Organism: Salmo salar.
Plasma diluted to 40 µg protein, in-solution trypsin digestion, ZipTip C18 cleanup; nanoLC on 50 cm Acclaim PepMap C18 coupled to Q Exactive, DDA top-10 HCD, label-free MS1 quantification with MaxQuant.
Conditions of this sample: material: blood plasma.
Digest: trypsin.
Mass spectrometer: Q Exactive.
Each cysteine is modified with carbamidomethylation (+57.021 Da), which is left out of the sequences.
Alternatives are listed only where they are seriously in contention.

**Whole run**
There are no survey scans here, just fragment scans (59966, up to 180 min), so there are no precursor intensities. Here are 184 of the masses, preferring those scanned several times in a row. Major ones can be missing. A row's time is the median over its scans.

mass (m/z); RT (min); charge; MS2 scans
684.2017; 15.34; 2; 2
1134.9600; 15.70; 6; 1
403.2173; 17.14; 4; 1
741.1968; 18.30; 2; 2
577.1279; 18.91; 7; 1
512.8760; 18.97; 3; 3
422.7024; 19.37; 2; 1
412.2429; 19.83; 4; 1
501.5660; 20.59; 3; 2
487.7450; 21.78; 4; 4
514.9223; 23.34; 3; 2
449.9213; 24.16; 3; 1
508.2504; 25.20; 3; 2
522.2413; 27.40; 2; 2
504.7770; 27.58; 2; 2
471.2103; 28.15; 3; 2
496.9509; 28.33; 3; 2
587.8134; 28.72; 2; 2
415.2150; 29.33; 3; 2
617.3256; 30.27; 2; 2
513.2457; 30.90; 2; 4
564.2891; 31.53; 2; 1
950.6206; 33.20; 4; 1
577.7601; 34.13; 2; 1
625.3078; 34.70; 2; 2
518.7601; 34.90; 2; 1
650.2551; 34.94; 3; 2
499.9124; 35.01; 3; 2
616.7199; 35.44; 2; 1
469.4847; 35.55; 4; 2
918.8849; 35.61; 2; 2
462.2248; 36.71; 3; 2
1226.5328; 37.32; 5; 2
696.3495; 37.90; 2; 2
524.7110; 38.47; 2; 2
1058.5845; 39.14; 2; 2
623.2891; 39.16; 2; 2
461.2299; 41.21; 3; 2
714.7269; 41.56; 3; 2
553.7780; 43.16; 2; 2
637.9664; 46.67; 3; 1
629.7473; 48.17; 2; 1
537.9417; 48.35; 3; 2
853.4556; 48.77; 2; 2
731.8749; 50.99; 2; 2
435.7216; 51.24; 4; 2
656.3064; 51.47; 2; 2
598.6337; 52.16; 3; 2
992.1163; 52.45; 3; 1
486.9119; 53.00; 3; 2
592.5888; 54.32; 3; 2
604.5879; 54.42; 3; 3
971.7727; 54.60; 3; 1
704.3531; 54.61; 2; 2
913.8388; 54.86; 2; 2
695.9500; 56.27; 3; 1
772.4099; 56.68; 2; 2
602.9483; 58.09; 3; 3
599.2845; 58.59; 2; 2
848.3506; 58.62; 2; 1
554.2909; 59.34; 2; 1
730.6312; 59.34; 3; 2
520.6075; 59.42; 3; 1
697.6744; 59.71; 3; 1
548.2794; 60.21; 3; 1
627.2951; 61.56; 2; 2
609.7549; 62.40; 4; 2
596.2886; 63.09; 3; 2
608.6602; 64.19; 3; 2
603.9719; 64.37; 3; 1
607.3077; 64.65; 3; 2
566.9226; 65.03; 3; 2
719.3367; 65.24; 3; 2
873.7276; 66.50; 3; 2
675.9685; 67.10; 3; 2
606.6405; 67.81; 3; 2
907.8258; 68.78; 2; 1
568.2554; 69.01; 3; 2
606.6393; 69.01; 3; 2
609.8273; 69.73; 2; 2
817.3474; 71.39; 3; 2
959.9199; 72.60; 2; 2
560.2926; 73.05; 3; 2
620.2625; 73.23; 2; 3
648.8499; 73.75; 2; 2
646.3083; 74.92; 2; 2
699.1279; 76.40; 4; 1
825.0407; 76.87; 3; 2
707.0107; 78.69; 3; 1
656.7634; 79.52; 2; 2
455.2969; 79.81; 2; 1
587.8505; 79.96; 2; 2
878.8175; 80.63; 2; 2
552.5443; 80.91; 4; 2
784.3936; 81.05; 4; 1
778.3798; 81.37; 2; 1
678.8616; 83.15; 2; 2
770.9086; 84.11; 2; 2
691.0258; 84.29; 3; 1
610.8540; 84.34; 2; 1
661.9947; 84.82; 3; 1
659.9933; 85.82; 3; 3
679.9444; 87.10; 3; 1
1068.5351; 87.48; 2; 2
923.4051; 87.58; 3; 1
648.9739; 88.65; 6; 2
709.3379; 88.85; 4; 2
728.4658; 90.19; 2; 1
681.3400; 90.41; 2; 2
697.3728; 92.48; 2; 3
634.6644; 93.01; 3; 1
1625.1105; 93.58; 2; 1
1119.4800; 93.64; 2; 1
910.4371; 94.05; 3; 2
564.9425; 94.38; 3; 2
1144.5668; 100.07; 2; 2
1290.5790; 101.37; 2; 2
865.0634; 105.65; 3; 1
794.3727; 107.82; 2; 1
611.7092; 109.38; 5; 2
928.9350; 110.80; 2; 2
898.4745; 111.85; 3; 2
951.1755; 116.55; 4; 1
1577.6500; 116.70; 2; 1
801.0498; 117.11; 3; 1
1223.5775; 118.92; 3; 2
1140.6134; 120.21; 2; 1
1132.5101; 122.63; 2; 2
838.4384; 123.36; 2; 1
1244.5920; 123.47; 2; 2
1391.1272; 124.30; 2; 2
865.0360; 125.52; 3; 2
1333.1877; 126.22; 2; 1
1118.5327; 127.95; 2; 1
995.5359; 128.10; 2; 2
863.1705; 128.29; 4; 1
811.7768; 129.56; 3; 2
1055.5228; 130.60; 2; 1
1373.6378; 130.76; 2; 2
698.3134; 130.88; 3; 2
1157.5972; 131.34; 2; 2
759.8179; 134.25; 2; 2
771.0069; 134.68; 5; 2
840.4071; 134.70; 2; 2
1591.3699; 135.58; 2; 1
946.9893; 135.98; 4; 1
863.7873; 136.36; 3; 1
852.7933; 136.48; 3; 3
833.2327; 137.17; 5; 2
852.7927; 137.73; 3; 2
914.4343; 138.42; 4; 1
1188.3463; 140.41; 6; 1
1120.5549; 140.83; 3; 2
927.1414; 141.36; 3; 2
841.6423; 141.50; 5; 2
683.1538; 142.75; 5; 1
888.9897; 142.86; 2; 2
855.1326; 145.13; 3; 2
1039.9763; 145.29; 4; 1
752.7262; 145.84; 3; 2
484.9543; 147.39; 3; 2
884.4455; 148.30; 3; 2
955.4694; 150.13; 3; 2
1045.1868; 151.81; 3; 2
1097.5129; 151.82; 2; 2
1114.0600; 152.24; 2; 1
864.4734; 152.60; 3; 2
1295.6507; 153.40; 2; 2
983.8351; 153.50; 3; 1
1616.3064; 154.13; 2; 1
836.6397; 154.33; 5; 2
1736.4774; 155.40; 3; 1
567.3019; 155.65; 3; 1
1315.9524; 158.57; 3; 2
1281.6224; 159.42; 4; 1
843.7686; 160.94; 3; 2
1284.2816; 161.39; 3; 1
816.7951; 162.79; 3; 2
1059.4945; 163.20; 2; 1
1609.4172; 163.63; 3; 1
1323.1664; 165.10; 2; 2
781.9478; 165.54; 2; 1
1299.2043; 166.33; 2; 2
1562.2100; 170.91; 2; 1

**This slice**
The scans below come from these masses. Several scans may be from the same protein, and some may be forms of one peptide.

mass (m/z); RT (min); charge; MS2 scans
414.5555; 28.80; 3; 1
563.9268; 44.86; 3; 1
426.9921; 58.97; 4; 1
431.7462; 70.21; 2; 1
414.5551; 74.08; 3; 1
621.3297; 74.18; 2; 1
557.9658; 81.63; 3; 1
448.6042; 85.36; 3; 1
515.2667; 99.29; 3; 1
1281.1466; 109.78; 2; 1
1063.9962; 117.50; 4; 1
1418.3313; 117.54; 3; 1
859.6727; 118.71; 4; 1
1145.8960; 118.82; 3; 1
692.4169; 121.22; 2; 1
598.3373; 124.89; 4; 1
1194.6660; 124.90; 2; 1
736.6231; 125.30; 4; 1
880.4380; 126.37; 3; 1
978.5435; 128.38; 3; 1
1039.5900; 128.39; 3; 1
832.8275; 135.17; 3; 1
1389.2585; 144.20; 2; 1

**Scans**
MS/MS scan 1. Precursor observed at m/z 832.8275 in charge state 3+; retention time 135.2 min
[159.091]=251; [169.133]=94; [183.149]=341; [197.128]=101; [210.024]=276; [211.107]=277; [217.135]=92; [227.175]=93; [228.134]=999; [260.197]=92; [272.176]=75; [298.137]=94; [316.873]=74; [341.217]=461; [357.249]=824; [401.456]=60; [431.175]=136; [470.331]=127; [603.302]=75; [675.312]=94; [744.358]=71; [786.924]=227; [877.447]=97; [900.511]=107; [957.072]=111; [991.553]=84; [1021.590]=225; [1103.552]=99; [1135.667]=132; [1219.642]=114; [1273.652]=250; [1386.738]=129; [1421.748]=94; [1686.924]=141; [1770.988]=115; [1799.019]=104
Ranking: {"VQLLELPYRGEGITMVLILPLK isolated at M+1": "fairly high, 90%"}
From: Antithrombin-III (LOC106613587, A0A1S3T4H3)
Fragment ions: y2 260.20; y3 357.25; y4 470.33; y16 2+ 900.51; y17 2+ 957.07; y18 2+ 1021.59; b2 228.13; b3 341.22; b2-NH3 211.11; int(LL) 227.18

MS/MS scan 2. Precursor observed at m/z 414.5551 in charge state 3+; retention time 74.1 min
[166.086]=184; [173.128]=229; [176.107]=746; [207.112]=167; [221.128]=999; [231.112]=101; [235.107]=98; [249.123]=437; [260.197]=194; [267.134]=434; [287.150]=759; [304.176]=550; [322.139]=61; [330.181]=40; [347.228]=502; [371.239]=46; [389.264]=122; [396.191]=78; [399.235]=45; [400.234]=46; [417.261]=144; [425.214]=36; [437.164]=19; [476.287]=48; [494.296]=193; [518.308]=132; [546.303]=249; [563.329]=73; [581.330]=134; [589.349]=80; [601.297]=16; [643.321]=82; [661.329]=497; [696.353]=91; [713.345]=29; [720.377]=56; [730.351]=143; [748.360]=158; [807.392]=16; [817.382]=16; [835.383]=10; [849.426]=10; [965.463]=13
Ranking: {"FRIEDSFSLK": "high, 99%"}
From: Antithrombin-III (LOC106613587, A0A1S3T4H3)
Fragment ions: y2 260.20; y3 347.23; y4 494.30; y5 581.33; y6 696.35; b2 304.18; b3 417.26; b4 546.30; b5 661.33; b6 748.36; y4-H2O 476.29; y7-H2O 807.39; b2-NH3 287.15; b3-NH3 400.23; b5-H2O 643.32; b6-H2O 730.35; a3 389.26; a4 518.31; int(SF-CO) 207.11; int(SF) 235.11; int(SFS) 322.14; int(RIE) 399.24; int(DSFS) 437.16

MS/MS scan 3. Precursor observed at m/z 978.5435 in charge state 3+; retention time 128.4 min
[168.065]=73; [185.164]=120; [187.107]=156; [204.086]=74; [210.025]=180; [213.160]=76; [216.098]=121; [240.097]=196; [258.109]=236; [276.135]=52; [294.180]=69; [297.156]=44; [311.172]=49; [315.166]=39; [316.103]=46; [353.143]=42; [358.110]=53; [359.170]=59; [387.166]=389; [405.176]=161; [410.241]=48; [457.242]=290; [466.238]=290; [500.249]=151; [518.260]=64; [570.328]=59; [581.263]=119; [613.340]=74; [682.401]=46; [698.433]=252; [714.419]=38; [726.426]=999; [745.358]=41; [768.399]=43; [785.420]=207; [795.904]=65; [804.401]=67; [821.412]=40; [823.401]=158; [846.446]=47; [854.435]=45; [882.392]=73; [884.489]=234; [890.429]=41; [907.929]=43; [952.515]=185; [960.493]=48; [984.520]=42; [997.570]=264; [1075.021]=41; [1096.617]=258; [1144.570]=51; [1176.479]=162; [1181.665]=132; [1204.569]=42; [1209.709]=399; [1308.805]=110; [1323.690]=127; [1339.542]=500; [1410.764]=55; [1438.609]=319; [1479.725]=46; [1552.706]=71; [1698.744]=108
Ranking: {"RIQNTLPEGSLNSNTVLVLVNTIYFK": "fairly high, 90%"}
From: Antithrombin-III (LOC106613587, A0A1S3T4H3)
Fragment ions: y2 294.18; y3 457.24; y4 570.33; y6 785.42; y7 884.49; y8 997.57; y10 1209.71; y11 1308.81; b5 613.34; b6 726.43; b8 952.52; b12 1323.69; y6-NH3 768.40; b15-H2O 2+ 804.40; b16-NH3 2+ 854.44; a6 698.43; int(SLN-H2O) 297.16; int(SLN) 315.17

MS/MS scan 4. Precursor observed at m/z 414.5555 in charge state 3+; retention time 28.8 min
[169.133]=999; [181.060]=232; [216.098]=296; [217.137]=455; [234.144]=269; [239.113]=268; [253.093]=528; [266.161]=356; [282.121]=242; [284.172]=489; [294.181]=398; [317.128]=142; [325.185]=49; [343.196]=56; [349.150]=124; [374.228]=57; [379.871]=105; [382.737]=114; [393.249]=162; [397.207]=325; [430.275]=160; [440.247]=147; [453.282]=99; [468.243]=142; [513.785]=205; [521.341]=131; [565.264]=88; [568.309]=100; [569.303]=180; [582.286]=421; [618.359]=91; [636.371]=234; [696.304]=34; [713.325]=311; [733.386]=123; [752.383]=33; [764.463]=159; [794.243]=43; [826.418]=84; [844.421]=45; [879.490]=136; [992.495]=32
Ranking: {"SQFDKDKVFK": "high, 99%"}
From: Antithrombin-III (LOC106613587, A0A1S3T4H3)
Fragment ions: y2 294.18; y3 393.25; y4 521.34; y5 636.37; y6 764.46; y6 2+ 382.74; y7 879.49; y7 2+ 440.25; y8 2+ 513.79; b2 216.10; y5-H2O 618.36; y6-NH3 2+ 374.23; y9-NH3 2+ 569.30; int(DKV) 343.20

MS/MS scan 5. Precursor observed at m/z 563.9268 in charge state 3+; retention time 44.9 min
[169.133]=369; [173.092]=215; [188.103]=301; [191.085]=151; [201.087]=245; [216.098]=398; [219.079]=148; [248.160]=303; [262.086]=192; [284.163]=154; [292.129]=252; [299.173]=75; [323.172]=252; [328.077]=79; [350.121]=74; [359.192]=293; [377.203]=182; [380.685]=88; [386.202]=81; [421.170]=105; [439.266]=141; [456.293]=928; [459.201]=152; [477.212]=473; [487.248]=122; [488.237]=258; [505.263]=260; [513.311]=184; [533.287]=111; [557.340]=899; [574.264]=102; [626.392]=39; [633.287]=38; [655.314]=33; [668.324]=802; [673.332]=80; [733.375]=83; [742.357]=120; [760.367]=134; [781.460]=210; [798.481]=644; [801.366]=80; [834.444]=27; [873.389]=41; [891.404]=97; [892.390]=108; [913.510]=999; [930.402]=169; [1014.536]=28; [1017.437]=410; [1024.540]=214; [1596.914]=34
Ranking: {"SKTCPVSMMYQETK": "high, 99%"}
From: Antithrombin-III (LOC106613587, A0A1S3T4H3)
Fragment ions: y2 248.16; y3 377.20; y4 505.26; y5 668.32; y7 930.40; y8 1017.44; b4 477.21; b5 574.26; b6 673.33; b7 760.37; b7 2+ 380.69; b8 891.40; y3-H2O 359.19; y4-H2O 487.25; y4-NH3 488.24; b3-H2O 299.17; b4-H2O 459.20; b7-H2O 742.36; b8-H2O 873.39; int(PVS) 284.16; int(SMM) 350.12; int(YQE) 421.17
Further peaks fit a co-eluting peptide: NTDQLTPAIR [z=2] - b2 216.10; y4 456.29; y5 557.34; y7 798.48; y8 913.51

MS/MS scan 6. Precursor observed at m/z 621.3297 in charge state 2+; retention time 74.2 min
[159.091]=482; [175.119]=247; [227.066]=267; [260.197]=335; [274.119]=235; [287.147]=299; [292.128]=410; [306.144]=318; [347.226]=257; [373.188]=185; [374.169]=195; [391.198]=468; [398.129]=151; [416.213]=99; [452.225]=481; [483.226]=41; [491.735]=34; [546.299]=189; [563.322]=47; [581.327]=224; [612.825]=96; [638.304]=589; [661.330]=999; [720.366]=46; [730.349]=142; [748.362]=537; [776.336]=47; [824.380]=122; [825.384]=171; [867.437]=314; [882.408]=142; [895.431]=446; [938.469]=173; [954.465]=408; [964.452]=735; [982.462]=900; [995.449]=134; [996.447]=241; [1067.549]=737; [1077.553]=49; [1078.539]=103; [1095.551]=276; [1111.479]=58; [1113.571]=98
Same neutral mass as scan 2, at another charge and at about the same time. Recurring here: scan 2's b4, b5, b6, y2, y3 and y5.
Ranking: {"FRIEDSFSLK": "high, 99%"}
From: Antithrombin-III (LOC106613587, A0A1S3T4H3)
Fragment ions: y2 260.20; y3 347.23; y5 581.33; y7 825.38; y8 938.47; b4 546.30; b5 661.33; b6 748.36; b7 895.43; b8 982.46; b8 2+ 491.74; b9 1095.55; y5-H2O 563.32; b2-NH3 287.15; b6-H2O 730.35; b8-H2O 964.45; b8-NH3 2+ 483.23; b9-H2O 1077.55; b9-NH3 1078.54; a6 720.37; a7 867.44; a8 954.47; a9 1067.55; precursor-NH3 2+ 612.83
Further peaks fit a co-eluting peptide: EDGGGWWYNR [z=2] - y1 175.12; y3 452.23; y4 638.30; y5 824.38; y8 995.45

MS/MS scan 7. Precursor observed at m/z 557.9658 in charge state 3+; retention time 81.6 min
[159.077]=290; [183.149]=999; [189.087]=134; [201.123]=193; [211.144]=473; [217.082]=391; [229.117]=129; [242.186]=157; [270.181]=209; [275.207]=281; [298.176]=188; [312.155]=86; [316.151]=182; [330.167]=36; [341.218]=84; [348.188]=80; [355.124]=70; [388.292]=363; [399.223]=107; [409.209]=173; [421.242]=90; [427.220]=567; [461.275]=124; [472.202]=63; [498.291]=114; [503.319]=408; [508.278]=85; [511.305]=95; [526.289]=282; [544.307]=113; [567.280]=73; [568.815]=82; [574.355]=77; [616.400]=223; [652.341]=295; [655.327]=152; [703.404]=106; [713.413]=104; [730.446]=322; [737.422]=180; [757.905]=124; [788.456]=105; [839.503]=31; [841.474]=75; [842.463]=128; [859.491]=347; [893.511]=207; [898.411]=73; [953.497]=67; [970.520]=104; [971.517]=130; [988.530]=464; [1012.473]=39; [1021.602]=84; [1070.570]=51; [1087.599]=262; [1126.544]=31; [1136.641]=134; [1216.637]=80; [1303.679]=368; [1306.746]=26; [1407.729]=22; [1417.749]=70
Ranking: {"GTPLSEVEENLDLKK": "high, 99%"}
From: Antithrombin-III (LOC106613587, A0A1S3T4H3)
Fragment ions: y2 275.21; y3 388.29; y4 503.32; y5 616.40; y6 730.45; y7 859.49; y8 988.53; y9 1087.60; y9 2+ 544.31; y10 1216.64; y11 1303.68; y11 2+ 652.34; b2 159.08; y6-NH3 713.41; y7-H2O 841.47; y7-NH3 842.46; y7-H2O 2+ 421.24; y8-H2O 970.52; y9-NH3 1070.57; b6-H2O 567.28; int(PL-CO) 183.15; int(SE-CO) 189.09; int(LS) 201.12; int(PL) 211.14; int(SE) 217.08; int(EV) 229.12; int(LK) 242.19; int(PLS) 298.18; int(LSE-H2O) 312.16; int(SEV) 316.15; int(LSE) 330.17; int(TPLS) 399.22; int(PLSE) 427.22; int(VEEN) 472.20; int(PLSEV) 526.29; int(PLSEVE) 655.33

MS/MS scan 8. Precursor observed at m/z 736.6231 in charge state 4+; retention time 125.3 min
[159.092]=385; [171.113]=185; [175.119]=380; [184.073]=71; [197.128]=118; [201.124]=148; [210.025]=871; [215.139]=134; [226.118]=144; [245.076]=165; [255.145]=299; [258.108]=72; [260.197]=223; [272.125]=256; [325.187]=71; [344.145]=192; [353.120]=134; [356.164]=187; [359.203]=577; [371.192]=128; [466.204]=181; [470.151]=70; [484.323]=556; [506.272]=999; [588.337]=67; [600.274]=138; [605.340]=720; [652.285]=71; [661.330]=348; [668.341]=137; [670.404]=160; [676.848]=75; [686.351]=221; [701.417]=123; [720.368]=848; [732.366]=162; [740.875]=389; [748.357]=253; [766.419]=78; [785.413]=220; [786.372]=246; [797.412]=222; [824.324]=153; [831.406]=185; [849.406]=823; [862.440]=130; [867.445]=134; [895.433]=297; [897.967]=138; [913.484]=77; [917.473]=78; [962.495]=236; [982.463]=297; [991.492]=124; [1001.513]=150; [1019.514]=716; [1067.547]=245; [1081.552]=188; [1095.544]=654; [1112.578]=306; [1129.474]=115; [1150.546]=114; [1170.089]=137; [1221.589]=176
Ranking: {"FRIEDSFSLKEQLQAMGLEDVFSPR isolated at M+1": "fairly high, 85%", "FRIEDSFSLKEQLQ[Deamidated]AMGLEDVFSPR": "very low, 15%"}
The extra dalton could be deamidation or an isotope peak.
From: Antithrombin-III (LOC106613587, A0A1S3T4H3)
Fragment ions (best match): y1 175.12; y3 359.20; y4 506.27; y5 605.34; y6 720.37; y7 849.41; y8 962.50; y9 1019.51; y10 1150.55; y11 1221.59; b5 661.33; b6 748.36; b7 895.43; b8 982.46; b9 1095.54; b11 2+ 676.85; b12 2+ 740.88; b13 2+ 797.41; y2-NH3 255.15; y7-H2O 831.41; y9-H2O 1001.51; a9 1067.55; int(GL) 171.11; int(SL) 201.12; int(ED) 245.08; int(EQ) 258.11; int(EDV) 344.15; int(EQL) 371.19

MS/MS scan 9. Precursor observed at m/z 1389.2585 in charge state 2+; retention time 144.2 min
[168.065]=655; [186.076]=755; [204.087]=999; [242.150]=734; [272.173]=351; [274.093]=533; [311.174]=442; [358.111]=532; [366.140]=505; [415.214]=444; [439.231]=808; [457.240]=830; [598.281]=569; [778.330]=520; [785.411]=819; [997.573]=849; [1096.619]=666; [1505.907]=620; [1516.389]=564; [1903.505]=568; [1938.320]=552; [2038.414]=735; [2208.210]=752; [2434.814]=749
Relative to scan 3, this peptide measures about 156.11 Da lighter. The peaks in common include scan 3's y6 and y8. Moved by the same mass: that scan's b5 to 457.24 (b4 here).
Ranking: {"IQNTLPEGSLNSNTVLVLVNTIYFK": "fairly high, 90%"}
From: Antithrombin-III (LOC106613587, A0A1S3T4H3)
Fragment ions: y6 785.41; y8 997.57; y9 1096.62; b2 242.15; b4 457.24; b21 2208.21; b4-H2O 439.23; int(PEGSLN) 598.28

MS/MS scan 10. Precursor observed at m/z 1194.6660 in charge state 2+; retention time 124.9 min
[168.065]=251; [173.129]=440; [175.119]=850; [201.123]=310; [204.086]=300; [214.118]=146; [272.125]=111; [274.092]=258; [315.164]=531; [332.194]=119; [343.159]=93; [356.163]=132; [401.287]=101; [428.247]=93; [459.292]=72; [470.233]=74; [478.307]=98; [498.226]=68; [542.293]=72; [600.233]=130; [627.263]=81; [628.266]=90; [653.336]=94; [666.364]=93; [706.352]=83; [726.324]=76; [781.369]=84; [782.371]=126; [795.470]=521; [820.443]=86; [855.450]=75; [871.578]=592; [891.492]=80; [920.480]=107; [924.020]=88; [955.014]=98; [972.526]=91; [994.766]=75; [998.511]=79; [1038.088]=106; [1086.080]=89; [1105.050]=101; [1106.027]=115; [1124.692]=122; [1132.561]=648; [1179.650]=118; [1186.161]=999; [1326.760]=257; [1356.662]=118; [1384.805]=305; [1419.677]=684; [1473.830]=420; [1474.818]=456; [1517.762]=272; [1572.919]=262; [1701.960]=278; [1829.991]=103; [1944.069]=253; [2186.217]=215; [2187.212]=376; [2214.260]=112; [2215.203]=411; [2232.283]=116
Ranking: {"SINLNQEVFMANRPFLLLIR": "fairly high, 90%"}
From: Antithrombin-III (LOC106613587, A0A1S3T4H3)
Fragment ions: y1 175.12; y3 401.29; y7 871.58; y13 2+ 795.47; y15 2+ 924.02; b2 201.12; b3 315.16; b4 428.25; b5 542.29; b13 1517.76; y9-NH3 1124.69; y11-NH3 1326.76; y12-NH3 1473.83; y13-NH3 1572.92; y14-NH3 1701.96; y16-NH3 2+ 972.53; b7-NH3 782.37; a2 173.13; int(NLNQ) 470.23

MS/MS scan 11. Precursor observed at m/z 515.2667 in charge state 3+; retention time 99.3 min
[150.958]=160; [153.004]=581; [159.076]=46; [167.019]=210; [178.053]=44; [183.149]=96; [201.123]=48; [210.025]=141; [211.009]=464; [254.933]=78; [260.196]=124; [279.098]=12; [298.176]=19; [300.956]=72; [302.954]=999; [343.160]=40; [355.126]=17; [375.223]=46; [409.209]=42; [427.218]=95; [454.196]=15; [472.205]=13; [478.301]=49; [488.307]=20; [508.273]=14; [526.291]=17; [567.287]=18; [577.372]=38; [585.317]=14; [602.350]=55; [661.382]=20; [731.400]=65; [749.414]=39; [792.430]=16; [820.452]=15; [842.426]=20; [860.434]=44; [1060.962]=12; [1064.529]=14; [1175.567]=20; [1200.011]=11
Relative to scan 7, this peptide measures about 128.10 Da lighter. Shared peaks include scan 7's b2. Shifted by that mass: that scan's y3 to 260.20 (y2 here), y4 to 375.22 (y3 here), y5 to 488.31 (y4 here), y6 to 602.35 (y5 here), y8 to 860.43 (y7 here).
Ranking: {"GTPLSEVEENLDLK": "fairly high, 90%"}
From: Antithrombin-III (LOC106613587, A0A1S3T4H3)
Fragment ions: y2 260.20; y3 375.22; y4 488.31; y5 602.35; y7 860.43; y10 1175.57; b2 159.08; y7-H2O 842.43

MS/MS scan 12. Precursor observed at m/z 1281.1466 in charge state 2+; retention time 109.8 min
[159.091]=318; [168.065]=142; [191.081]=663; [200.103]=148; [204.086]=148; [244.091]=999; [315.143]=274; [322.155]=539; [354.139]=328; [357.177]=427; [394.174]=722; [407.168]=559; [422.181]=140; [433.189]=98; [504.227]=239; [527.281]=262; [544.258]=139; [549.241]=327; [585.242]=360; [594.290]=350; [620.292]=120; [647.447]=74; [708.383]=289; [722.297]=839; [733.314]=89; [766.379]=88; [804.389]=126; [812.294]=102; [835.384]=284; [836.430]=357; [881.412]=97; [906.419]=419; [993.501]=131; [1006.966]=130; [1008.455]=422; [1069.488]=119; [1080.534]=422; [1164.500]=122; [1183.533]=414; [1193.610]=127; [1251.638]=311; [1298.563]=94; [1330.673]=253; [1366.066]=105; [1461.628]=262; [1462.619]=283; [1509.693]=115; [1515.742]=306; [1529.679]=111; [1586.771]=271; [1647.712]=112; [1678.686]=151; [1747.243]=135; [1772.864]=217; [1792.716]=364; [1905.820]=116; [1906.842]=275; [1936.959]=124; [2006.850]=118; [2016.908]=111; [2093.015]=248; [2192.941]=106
Ranking: {"DQILGVYWAGQHLSLNTASISCK": "high, 99%"}
From: Protein LEG1 homolog (LOC106571352, A0A1S3M9N9)
Fragment ions: y3 394.17; y5 594.29; y7 766.38; y9 993.50; y10 1080.53; y11 1193.61; y12 1330.67; y14 1515.74; y15 1586.77; y16 1772.86; b2 244.09; b3 357.18; b5 527.28; int(WAG) 315.14; Imm-W 159.09
Further peaks fit a co-eluting peptide: YWGAAAYLQSGNDDHWVIDTDYDNYAIHYSCR [z=3] - b3 407.17; y3 422.18; b5 549.24; y4 585.24; y5 722.30; y6 835.38; y7 906.42; y8 1069.49; y9 1183.53; y14 1792.72

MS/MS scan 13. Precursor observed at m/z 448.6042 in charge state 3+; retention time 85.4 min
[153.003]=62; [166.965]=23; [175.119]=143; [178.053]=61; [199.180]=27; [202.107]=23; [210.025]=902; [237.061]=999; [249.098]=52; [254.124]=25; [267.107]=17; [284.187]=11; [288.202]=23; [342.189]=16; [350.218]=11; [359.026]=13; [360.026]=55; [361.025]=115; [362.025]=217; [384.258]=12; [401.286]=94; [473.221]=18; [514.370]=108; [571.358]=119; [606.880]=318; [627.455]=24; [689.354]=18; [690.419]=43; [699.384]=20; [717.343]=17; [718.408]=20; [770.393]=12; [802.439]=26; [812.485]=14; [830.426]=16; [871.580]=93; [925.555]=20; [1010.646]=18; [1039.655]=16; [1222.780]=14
Relative to scan 10, the neutral mass is about 1044.53 Da lighter. The peaks in common include that scan's y1, y3 and y7.
Ranking: {"MANRPFLLLIR": "high, 99%"}
From: Antithrombin-III (LOC106613587, A0A1S3T4H3)
Fragment ions: y1 175.12; y2 288.20; y3 401.29; y4 514.37; y5 627.46; y7 871.58; y9 2+ 571.36; y10 2+ 606.88; b6 717.34; b7 830.43; y3-NH3 384.26; y8-NH3 1010.65; a6 689.35; a7 802.44; int(ANR) 342.19

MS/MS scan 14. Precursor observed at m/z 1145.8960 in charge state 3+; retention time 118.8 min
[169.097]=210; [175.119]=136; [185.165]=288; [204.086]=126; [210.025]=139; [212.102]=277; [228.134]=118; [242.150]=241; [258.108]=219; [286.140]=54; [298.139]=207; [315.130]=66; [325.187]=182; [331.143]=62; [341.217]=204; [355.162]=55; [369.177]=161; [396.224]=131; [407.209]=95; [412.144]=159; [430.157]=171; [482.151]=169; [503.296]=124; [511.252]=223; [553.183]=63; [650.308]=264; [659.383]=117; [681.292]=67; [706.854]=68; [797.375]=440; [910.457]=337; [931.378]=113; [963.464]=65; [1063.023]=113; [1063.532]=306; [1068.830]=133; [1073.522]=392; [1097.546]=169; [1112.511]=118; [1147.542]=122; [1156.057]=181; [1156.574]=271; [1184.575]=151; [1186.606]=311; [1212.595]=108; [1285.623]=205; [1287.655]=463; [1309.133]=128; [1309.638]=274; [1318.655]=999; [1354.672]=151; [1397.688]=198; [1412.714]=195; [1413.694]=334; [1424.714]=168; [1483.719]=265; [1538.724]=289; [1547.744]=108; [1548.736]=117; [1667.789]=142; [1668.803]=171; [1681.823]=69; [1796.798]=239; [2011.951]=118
Ranking: {"VLQEGDSAPN[Deamidated]IADLSKEENHTLYIFGWMTR": "fairly high, 85%", "VLQEGDSAPNIADLSKEENHTLYIFGWMTR isolated at M+1": "very low, 10%"}
The extra dalton could be deamidation or an isotope peak.
From: Protein LEG1 homolog (LOC106571352, A0A1S3M9N9)
Fragment ions (best match): y1 175.12; y3 407.21; y5 650.31; y6 797.38; y7 910.46; y8 1073.52; y9 1186.61; y10 1287.66; y13 1667.79; y17 2+ 1063.02; y19 2+ 1156.06; y20 2+ 1212.60; y22 2+ 1318.66; y24 2+ 1397.69; y26 2+ 1483.72; y29 2+ 1668.80; b3 341.22; b14 1424.71; b19 2011.95; y19-NH3 2+ 1147.54; y22-H2O 2+ 1309.64; b26-NH3 2+ 1413.69; a2 185.17; int(AP) 169.10; int(LQ) 242.15; int(QE) 258.11; int(QEG) 315.13; int(QEGD) 430.16

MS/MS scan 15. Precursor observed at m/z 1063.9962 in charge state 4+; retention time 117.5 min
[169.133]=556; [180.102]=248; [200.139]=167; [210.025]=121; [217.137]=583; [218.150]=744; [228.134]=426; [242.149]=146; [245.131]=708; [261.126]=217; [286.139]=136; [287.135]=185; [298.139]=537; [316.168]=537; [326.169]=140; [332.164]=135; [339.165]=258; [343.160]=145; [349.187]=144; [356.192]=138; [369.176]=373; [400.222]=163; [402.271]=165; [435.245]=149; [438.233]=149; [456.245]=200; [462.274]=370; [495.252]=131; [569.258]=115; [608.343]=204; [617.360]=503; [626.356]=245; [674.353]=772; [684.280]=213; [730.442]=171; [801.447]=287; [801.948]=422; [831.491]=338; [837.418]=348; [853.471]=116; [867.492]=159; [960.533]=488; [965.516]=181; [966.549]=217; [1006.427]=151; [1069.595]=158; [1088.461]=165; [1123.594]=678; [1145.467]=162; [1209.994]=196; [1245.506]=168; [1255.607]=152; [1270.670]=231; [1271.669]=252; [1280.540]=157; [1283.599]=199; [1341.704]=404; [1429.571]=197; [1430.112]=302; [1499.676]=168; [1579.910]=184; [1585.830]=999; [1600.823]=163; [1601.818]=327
Ranking: {"DVIGGGLIQVQVQEPAEAAGDYCTSYTDCSTKYPDLMAK isolated at M+2": "low, 55%"}
From: Protein LEG1 homolog (LOC106571352, A0A1S3M9N9), if the peptide is right
Fragment ions: y2 218.15; y3 349.19; y4 462.27; y6 674.35; y7 837.42; y8 965.52; y9 3+ 356.19; b9 853.47; y2-H2O 200.14; y3-NH3 332.16

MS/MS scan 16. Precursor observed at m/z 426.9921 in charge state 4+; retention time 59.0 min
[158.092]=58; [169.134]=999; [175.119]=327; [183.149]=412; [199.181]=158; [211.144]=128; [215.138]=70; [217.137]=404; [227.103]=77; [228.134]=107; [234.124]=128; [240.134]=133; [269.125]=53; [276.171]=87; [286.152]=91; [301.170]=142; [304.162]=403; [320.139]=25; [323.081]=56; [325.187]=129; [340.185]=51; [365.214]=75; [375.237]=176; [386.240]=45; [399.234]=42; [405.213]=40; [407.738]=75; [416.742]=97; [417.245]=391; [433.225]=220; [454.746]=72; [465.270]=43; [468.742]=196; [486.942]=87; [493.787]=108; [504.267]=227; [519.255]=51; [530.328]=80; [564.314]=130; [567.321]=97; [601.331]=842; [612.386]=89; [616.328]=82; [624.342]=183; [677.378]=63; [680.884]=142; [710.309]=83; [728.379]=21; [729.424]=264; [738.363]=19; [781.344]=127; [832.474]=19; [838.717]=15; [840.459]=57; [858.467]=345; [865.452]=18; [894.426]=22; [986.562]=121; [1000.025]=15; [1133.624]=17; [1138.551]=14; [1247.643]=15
Ranking: {"LMPLNFKEKPELSR isolated at M+3": "high, 99%"}
From: Antithrombin-III (LOC106613587, A0A1S3T4H3)
Fragment ions: y1 175.12; y3 375.24; y5 601.33; y5 2+ 301.17; y6 729.42; y6 2+ 365.21; y7 858.47; y8 986.56; y8 2+ 493.79; y9 1133.62; y9 2+ 567.32; y10 2+ 624.34; y11 2+ 680.88; y1-NH3 158.09; y7-H2O 840.46; a2 217.14; int(PLN) 325.19; int(PEL) 340.19; int(KEK) 386.24; int(FKE) 405.21; int(NFKE) 519.26

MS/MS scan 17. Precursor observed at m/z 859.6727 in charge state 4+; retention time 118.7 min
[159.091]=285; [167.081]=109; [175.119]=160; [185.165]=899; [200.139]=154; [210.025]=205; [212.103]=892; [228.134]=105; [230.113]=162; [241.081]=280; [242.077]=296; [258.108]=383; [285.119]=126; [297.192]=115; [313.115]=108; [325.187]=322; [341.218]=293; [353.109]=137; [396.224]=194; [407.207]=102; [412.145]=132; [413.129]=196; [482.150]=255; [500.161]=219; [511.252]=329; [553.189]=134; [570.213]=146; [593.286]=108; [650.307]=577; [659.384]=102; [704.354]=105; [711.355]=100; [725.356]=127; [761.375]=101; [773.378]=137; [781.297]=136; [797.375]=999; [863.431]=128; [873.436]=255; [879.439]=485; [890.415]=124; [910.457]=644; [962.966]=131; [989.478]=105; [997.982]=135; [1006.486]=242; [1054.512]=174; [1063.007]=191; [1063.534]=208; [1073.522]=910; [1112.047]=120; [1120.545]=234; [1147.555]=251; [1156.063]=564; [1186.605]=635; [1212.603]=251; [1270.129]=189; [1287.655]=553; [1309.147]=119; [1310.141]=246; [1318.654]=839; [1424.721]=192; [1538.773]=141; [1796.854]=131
Ranking: {"VLQEGDSAPNIADLSKEENHTLYIFGWMTR isolated at M+1": "low, 55%", "VLQEGDSAPN[Deamidated]IADLSKEENHTLYIFGWMTR": "very low, 35%"}
The extra dalton could be deamidation or an isotope peak.
From: Protein LEG1 homolog (LOC106571352, A0A1S3M9N9)
Fragment ions (best match): y1 175.12; y3 407.21; y4 593.29; y5 650.31; y6 797.38; y7 910.46; y8 1073.52; y9 1186.61; y10 1287.66; y11 1424.72; y14 1796.85; y15 2+ 962.97; y16 2+ 1006.49; y18 2+ 1120.55; y19 2+ 1156.06; y20 2+ 1212.60; b3 341.22; y12-NH3 2+ 761.38; y14-NH3 2+ 890.42; y16-NH3 2+ 997.98; y17-NH3 2+ 1054.51; y19-NH3 2+ 1147.56; y22-H2O 2+ 1309.15; a2 185.17; int(NI-CO) 200.14; int(PN) 212.10; int(NI) 228.13; int(QE-CO) 230.11; int(QE) 258.11; int(PNI) 325.19; int(APNI) 396.22; int(PNIAD) 511.25; Imm-W 159.09

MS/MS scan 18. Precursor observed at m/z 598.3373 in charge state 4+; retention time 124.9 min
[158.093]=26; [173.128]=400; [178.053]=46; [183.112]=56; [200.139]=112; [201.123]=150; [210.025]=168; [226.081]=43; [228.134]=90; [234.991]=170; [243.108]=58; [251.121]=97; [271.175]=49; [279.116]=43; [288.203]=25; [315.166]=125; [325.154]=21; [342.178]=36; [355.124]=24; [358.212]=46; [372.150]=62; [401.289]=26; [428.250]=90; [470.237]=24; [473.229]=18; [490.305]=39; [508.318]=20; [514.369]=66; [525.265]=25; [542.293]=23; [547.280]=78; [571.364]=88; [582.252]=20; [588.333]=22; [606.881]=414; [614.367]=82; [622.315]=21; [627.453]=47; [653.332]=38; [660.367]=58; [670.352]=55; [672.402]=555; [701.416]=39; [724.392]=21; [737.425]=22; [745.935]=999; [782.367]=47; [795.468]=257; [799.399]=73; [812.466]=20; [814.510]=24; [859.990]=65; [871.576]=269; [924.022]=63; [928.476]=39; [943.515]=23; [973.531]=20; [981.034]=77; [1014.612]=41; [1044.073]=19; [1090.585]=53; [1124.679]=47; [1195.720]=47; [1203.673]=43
Ranking: {"SINLNQEVFMANRPFLLLIR isolated at M+2": "high, 99%"}
From: Antithrombin-III (LOC106613587, A0A1S3T4H3)
Fragment ions: y2 288.20; y3 401.29; y4 514.37; y5 627.45; y7 871.58; y9 2+ 571.36; y10 2+ 606.88; y11 2+ 672.40; y12 2+ 745.94; y13 2+ 795.47; y14 2+ 859.99; y15 2+ 924.02; y16 2+ 981.03; b2 201.12; b3 315.17; b4 428.25; b5 542.29; b6 670.35; b7 799.40; y1-NH3 158.09; y2-NH3 271.18; y10-NH3 1195.72; y12-NH3 2+ 737.43; b2-H2O 183.11; b5-NH3 525.27; b7-NH3 782.37; a2 173.13; int(IN-CO) 200.14; int(IN) 228.13; int(NQ) 243.11; int(FM-CO) 251.12; int(FM) 279.12; int(NLN) 342.18; int(PFL) 358.21; int(NQE) 372.15; int(NLNQ) 470.24; int(MANR) 473.23

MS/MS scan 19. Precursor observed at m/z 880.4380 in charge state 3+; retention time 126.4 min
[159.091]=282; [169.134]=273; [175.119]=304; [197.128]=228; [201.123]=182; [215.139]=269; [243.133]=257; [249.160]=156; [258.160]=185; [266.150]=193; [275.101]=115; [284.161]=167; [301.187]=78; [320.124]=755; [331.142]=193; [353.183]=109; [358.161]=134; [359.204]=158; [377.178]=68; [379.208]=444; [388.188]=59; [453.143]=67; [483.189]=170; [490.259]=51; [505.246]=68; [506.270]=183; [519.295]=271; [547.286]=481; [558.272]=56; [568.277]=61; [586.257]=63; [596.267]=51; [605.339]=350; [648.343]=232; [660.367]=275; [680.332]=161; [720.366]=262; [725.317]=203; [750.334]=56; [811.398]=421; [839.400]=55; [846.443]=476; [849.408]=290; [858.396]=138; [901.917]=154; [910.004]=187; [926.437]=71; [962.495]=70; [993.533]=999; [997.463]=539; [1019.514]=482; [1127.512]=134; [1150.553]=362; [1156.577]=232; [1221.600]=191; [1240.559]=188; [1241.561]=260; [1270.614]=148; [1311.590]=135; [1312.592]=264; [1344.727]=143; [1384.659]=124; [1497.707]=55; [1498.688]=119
Ranking: {"IEDSFSLKEQLQAMGLEDVFSPR": "high, 99%"}
From: Antithrombin-III (LOC106613587, A0A1S3T4H3)
Fragment ions: y1 175.12; y3 359.20; y4 506.27; y5 605.34; y6 720.37; y7 849.41; y8 962.50; y9 1019.51; y10 1150.55; y11 1221.60; b2 243.13; b3 358.16; a2 215.14; int(QAM) 331.14

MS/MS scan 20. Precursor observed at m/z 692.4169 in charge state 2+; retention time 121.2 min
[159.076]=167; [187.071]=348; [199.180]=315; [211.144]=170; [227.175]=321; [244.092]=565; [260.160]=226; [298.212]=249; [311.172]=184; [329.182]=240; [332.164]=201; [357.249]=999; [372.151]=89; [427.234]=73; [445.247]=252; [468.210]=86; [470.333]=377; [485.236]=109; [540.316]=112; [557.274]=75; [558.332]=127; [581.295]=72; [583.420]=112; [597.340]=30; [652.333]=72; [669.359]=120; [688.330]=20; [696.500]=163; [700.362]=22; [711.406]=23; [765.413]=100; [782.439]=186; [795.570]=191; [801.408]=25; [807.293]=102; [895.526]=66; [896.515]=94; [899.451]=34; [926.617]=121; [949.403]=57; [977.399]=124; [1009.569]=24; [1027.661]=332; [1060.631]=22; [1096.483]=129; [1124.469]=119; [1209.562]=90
Ranking: {"GEGITMVLILPLK": "high, 99%"}
From: Antithrombin-III (LOC106613587, A0A1S3T4H3)
Fragment ions: y3 357.25; y4 470.33; y5 583.42; y6 696.50; y7 795.57; y8 926.62; y9 1027.66; b2 187.07; b3 244.09; b7 688.33; b8 801.41; b10-H2O 1009.57; a2 159.08; int(LI-CO) 199.18; int(LP) 211.14; int(LI) 227.18; int(TMV) 332.16; int(ITMV) 445.25

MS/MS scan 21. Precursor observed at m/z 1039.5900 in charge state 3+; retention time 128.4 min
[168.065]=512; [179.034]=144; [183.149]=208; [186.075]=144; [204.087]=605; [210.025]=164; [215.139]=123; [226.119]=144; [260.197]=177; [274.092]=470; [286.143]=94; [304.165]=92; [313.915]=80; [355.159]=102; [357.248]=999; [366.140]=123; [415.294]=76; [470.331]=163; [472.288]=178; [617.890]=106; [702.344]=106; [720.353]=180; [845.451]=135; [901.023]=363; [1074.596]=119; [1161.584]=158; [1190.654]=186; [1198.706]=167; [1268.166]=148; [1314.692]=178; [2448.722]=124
Ranking: {"FTEDKVQLLELPYRGEGITMVLILPLK isolated at M+1": "low, 60%"}
From: Antithrombin-III (LOC106613587, A0A1S3T4H3), if the peptide is right
Fragment ions: y2 260.20; y3 357.25; y4 470.33; y21 2+ 1198.71; b6 720.35; b9 1074.60; b6-H2O 702.34; b23-H2O 2+ 1314.69

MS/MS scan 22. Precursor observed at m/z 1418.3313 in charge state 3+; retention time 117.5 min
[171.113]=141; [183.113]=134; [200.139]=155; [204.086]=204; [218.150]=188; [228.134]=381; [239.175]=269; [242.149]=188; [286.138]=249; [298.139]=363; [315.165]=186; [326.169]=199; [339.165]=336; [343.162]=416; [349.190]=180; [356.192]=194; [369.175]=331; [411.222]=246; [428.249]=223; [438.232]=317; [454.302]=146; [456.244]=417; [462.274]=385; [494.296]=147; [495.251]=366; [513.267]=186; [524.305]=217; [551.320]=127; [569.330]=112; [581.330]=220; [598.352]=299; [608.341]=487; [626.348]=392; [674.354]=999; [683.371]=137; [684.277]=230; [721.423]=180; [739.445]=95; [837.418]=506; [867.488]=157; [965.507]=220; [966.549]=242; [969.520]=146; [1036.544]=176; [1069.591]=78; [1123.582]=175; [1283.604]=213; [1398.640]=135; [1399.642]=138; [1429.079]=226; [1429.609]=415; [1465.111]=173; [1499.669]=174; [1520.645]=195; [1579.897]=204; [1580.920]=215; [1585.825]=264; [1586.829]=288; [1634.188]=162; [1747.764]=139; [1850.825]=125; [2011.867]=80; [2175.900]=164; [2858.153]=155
Ranking: {"DVIGGGLIQVQVQEPAEAAGDYCTSYTDCSTKYPDLMAK isolated at M+2": "low, 55%"}
From: Protein LEG1 homolog (LOC106571352, A0A1S3M9N9), if the peptide is right
Fragment ions: y2 218.15; y3 349.19; y4 462.27; y6 674.35; y7 837.42; y8 965.51; y2-H2O 200.14

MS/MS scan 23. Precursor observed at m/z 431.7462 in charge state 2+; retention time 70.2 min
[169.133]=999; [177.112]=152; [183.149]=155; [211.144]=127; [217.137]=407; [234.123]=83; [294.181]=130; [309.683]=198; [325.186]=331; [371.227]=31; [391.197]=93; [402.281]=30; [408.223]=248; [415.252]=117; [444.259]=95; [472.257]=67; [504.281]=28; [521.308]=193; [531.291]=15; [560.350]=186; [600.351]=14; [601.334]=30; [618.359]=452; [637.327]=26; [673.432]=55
Ranking: {"LMPLNFK": "high, 99%"}
From: Antithrombin-III (LOC106613587, A0A1S3T4H3)
Fragment ions: y2 294.18; y3 408.22; y4 521.31; y5 618.36; y5 2+ 309.68; y3-NH3 391.20; y4-NH3 504.28; y5-NH3 601.33; a2 217.14; int(PL-CO) 183.15; int(PL) 211.14; int(PLN) 325.19; int(PLNF) 472.26

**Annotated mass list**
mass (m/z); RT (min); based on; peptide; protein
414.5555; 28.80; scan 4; SQFDKDKVFK; Antithrombin-III (A0A1S3T4H3)
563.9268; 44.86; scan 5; SKTCPVSMMYQETK; Antithrombin-III (A0A1S3T4H3)
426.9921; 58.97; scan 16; LMPLNFKEKPELSR isolated at M+3; Antithrombin-III (A0A1S3T4H3)
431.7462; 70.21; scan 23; LMPLNFK; Antithrombin-III (A0A1S3T4H3)
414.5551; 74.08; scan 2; FRIEDSFSLK; Antithrombin-III (A0A1S3T4H3)
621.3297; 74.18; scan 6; FRIEDSFSLK; Antithrombin-III (A0A1S3T4H3)
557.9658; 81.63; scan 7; GTPLSEVEENLDLKK; Antithrombin-III (A0A1S3T4H3)
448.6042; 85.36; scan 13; MANRPFLLLIR; Antithrombin-III (A0A1S3T4H3)
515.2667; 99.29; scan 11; GTPLSEVEENLDLK; Antithrombin-III (A0A1S3T4H3)
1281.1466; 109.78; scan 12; DQILGVYWAGQHLSLNTASISCK; Protein LEG1 homolog (A0A1S3M9N9)
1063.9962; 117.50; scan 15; DVIGGGLIQVQVQEPAEAAGDYCTSYTDCSTKYPDLMAK isolated at M+2 (uncertain); Protein LEG1 homolog (A0A1S3M9N9), if the peptide is right
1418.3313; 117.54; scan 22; DVIGGGLIQVQVQEPAEAAGDYCTSYTDCSTKYPDLMAK isolated at M+2 (uncertain); Protein LEG1 homolog (A0A1S3M9N9), if the peptide is right
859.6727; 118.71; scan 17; VLQEGDSAPNIADLSKEENHTLYIFGWMTR isolated at M+1 (uncertain); Protein LEG1 homolog (A0A1S3M9N9)
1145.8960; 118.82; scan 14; VLQEGDSAPN[Deamidated]IADLSKEENHTLYIFGWMTR; Protein LEG1 homolog (A0A1S3M9N9)
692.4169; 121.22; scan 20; GEGITMVLILPLK; Antithrombin-III (A0A1S3T4H3)
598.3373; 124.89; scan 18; SINLNQEVFMANRPFLLLIR isolated at M+2; Antithrombin-III (A0A1S3T4H3)
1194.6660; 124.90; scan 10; SINLNQEVFMANRPFLLLIR; Antithrombin-III (A0A1S3T4H3)
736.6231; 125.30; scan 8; FRIEDSFSLKEQLQAMGLEDVFSPR isolated at M+1; Antithrombin-III (A0A1S3T4H3)
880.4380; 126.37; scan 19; IEDSFSLKEQLQAMGLEDVFSPR; Antithrombin-III (A0A1S3T4H3)
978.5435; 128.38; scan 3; RIQNTLPEGSLNSNTVLVLVNTIYFK; Antithrombin-III (A0A1S3T4H3)
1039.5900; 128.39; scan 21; FTEDKVQLLELPYRGEGITMVLILPLK isolated at M+1 (uncertain); Antithrombin-III (A0A1S3T4H3), if the peptide is right
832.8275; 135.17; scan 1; VQLLELPYRGEGITMVLILPLK isolated at M+1; Antithrombin-III (A0A1S3T4H3)
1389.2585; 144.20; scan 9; IQNTLPEGSLNSNTVLVLVNTIYFK; Antithrombin-III (A0A1S3T4H3)

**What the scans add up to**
- Scans 1, 2, 3, 4, 5, 6, 7, 8, 9, 10, 11, 13, 16, 18, 19, 20 and 23: 15 peptides of Antithrombin-III (LOC106613587, A0A1S3T4H3). These scans cover residues 189-202, 216-241, 246-255, 263-276, 287-323, 343-367 and 414-433 of its 452 residues. Scan 21 may belong here too.
- Scans 12, 14 and 17: 2 peptides of Protein LEG1 homolog (LOC106571352, A0A1S3M9N9). These scans cover residues 205-227 and 274-303 of its 358 residues. Scans 15 and 22 may belong here too.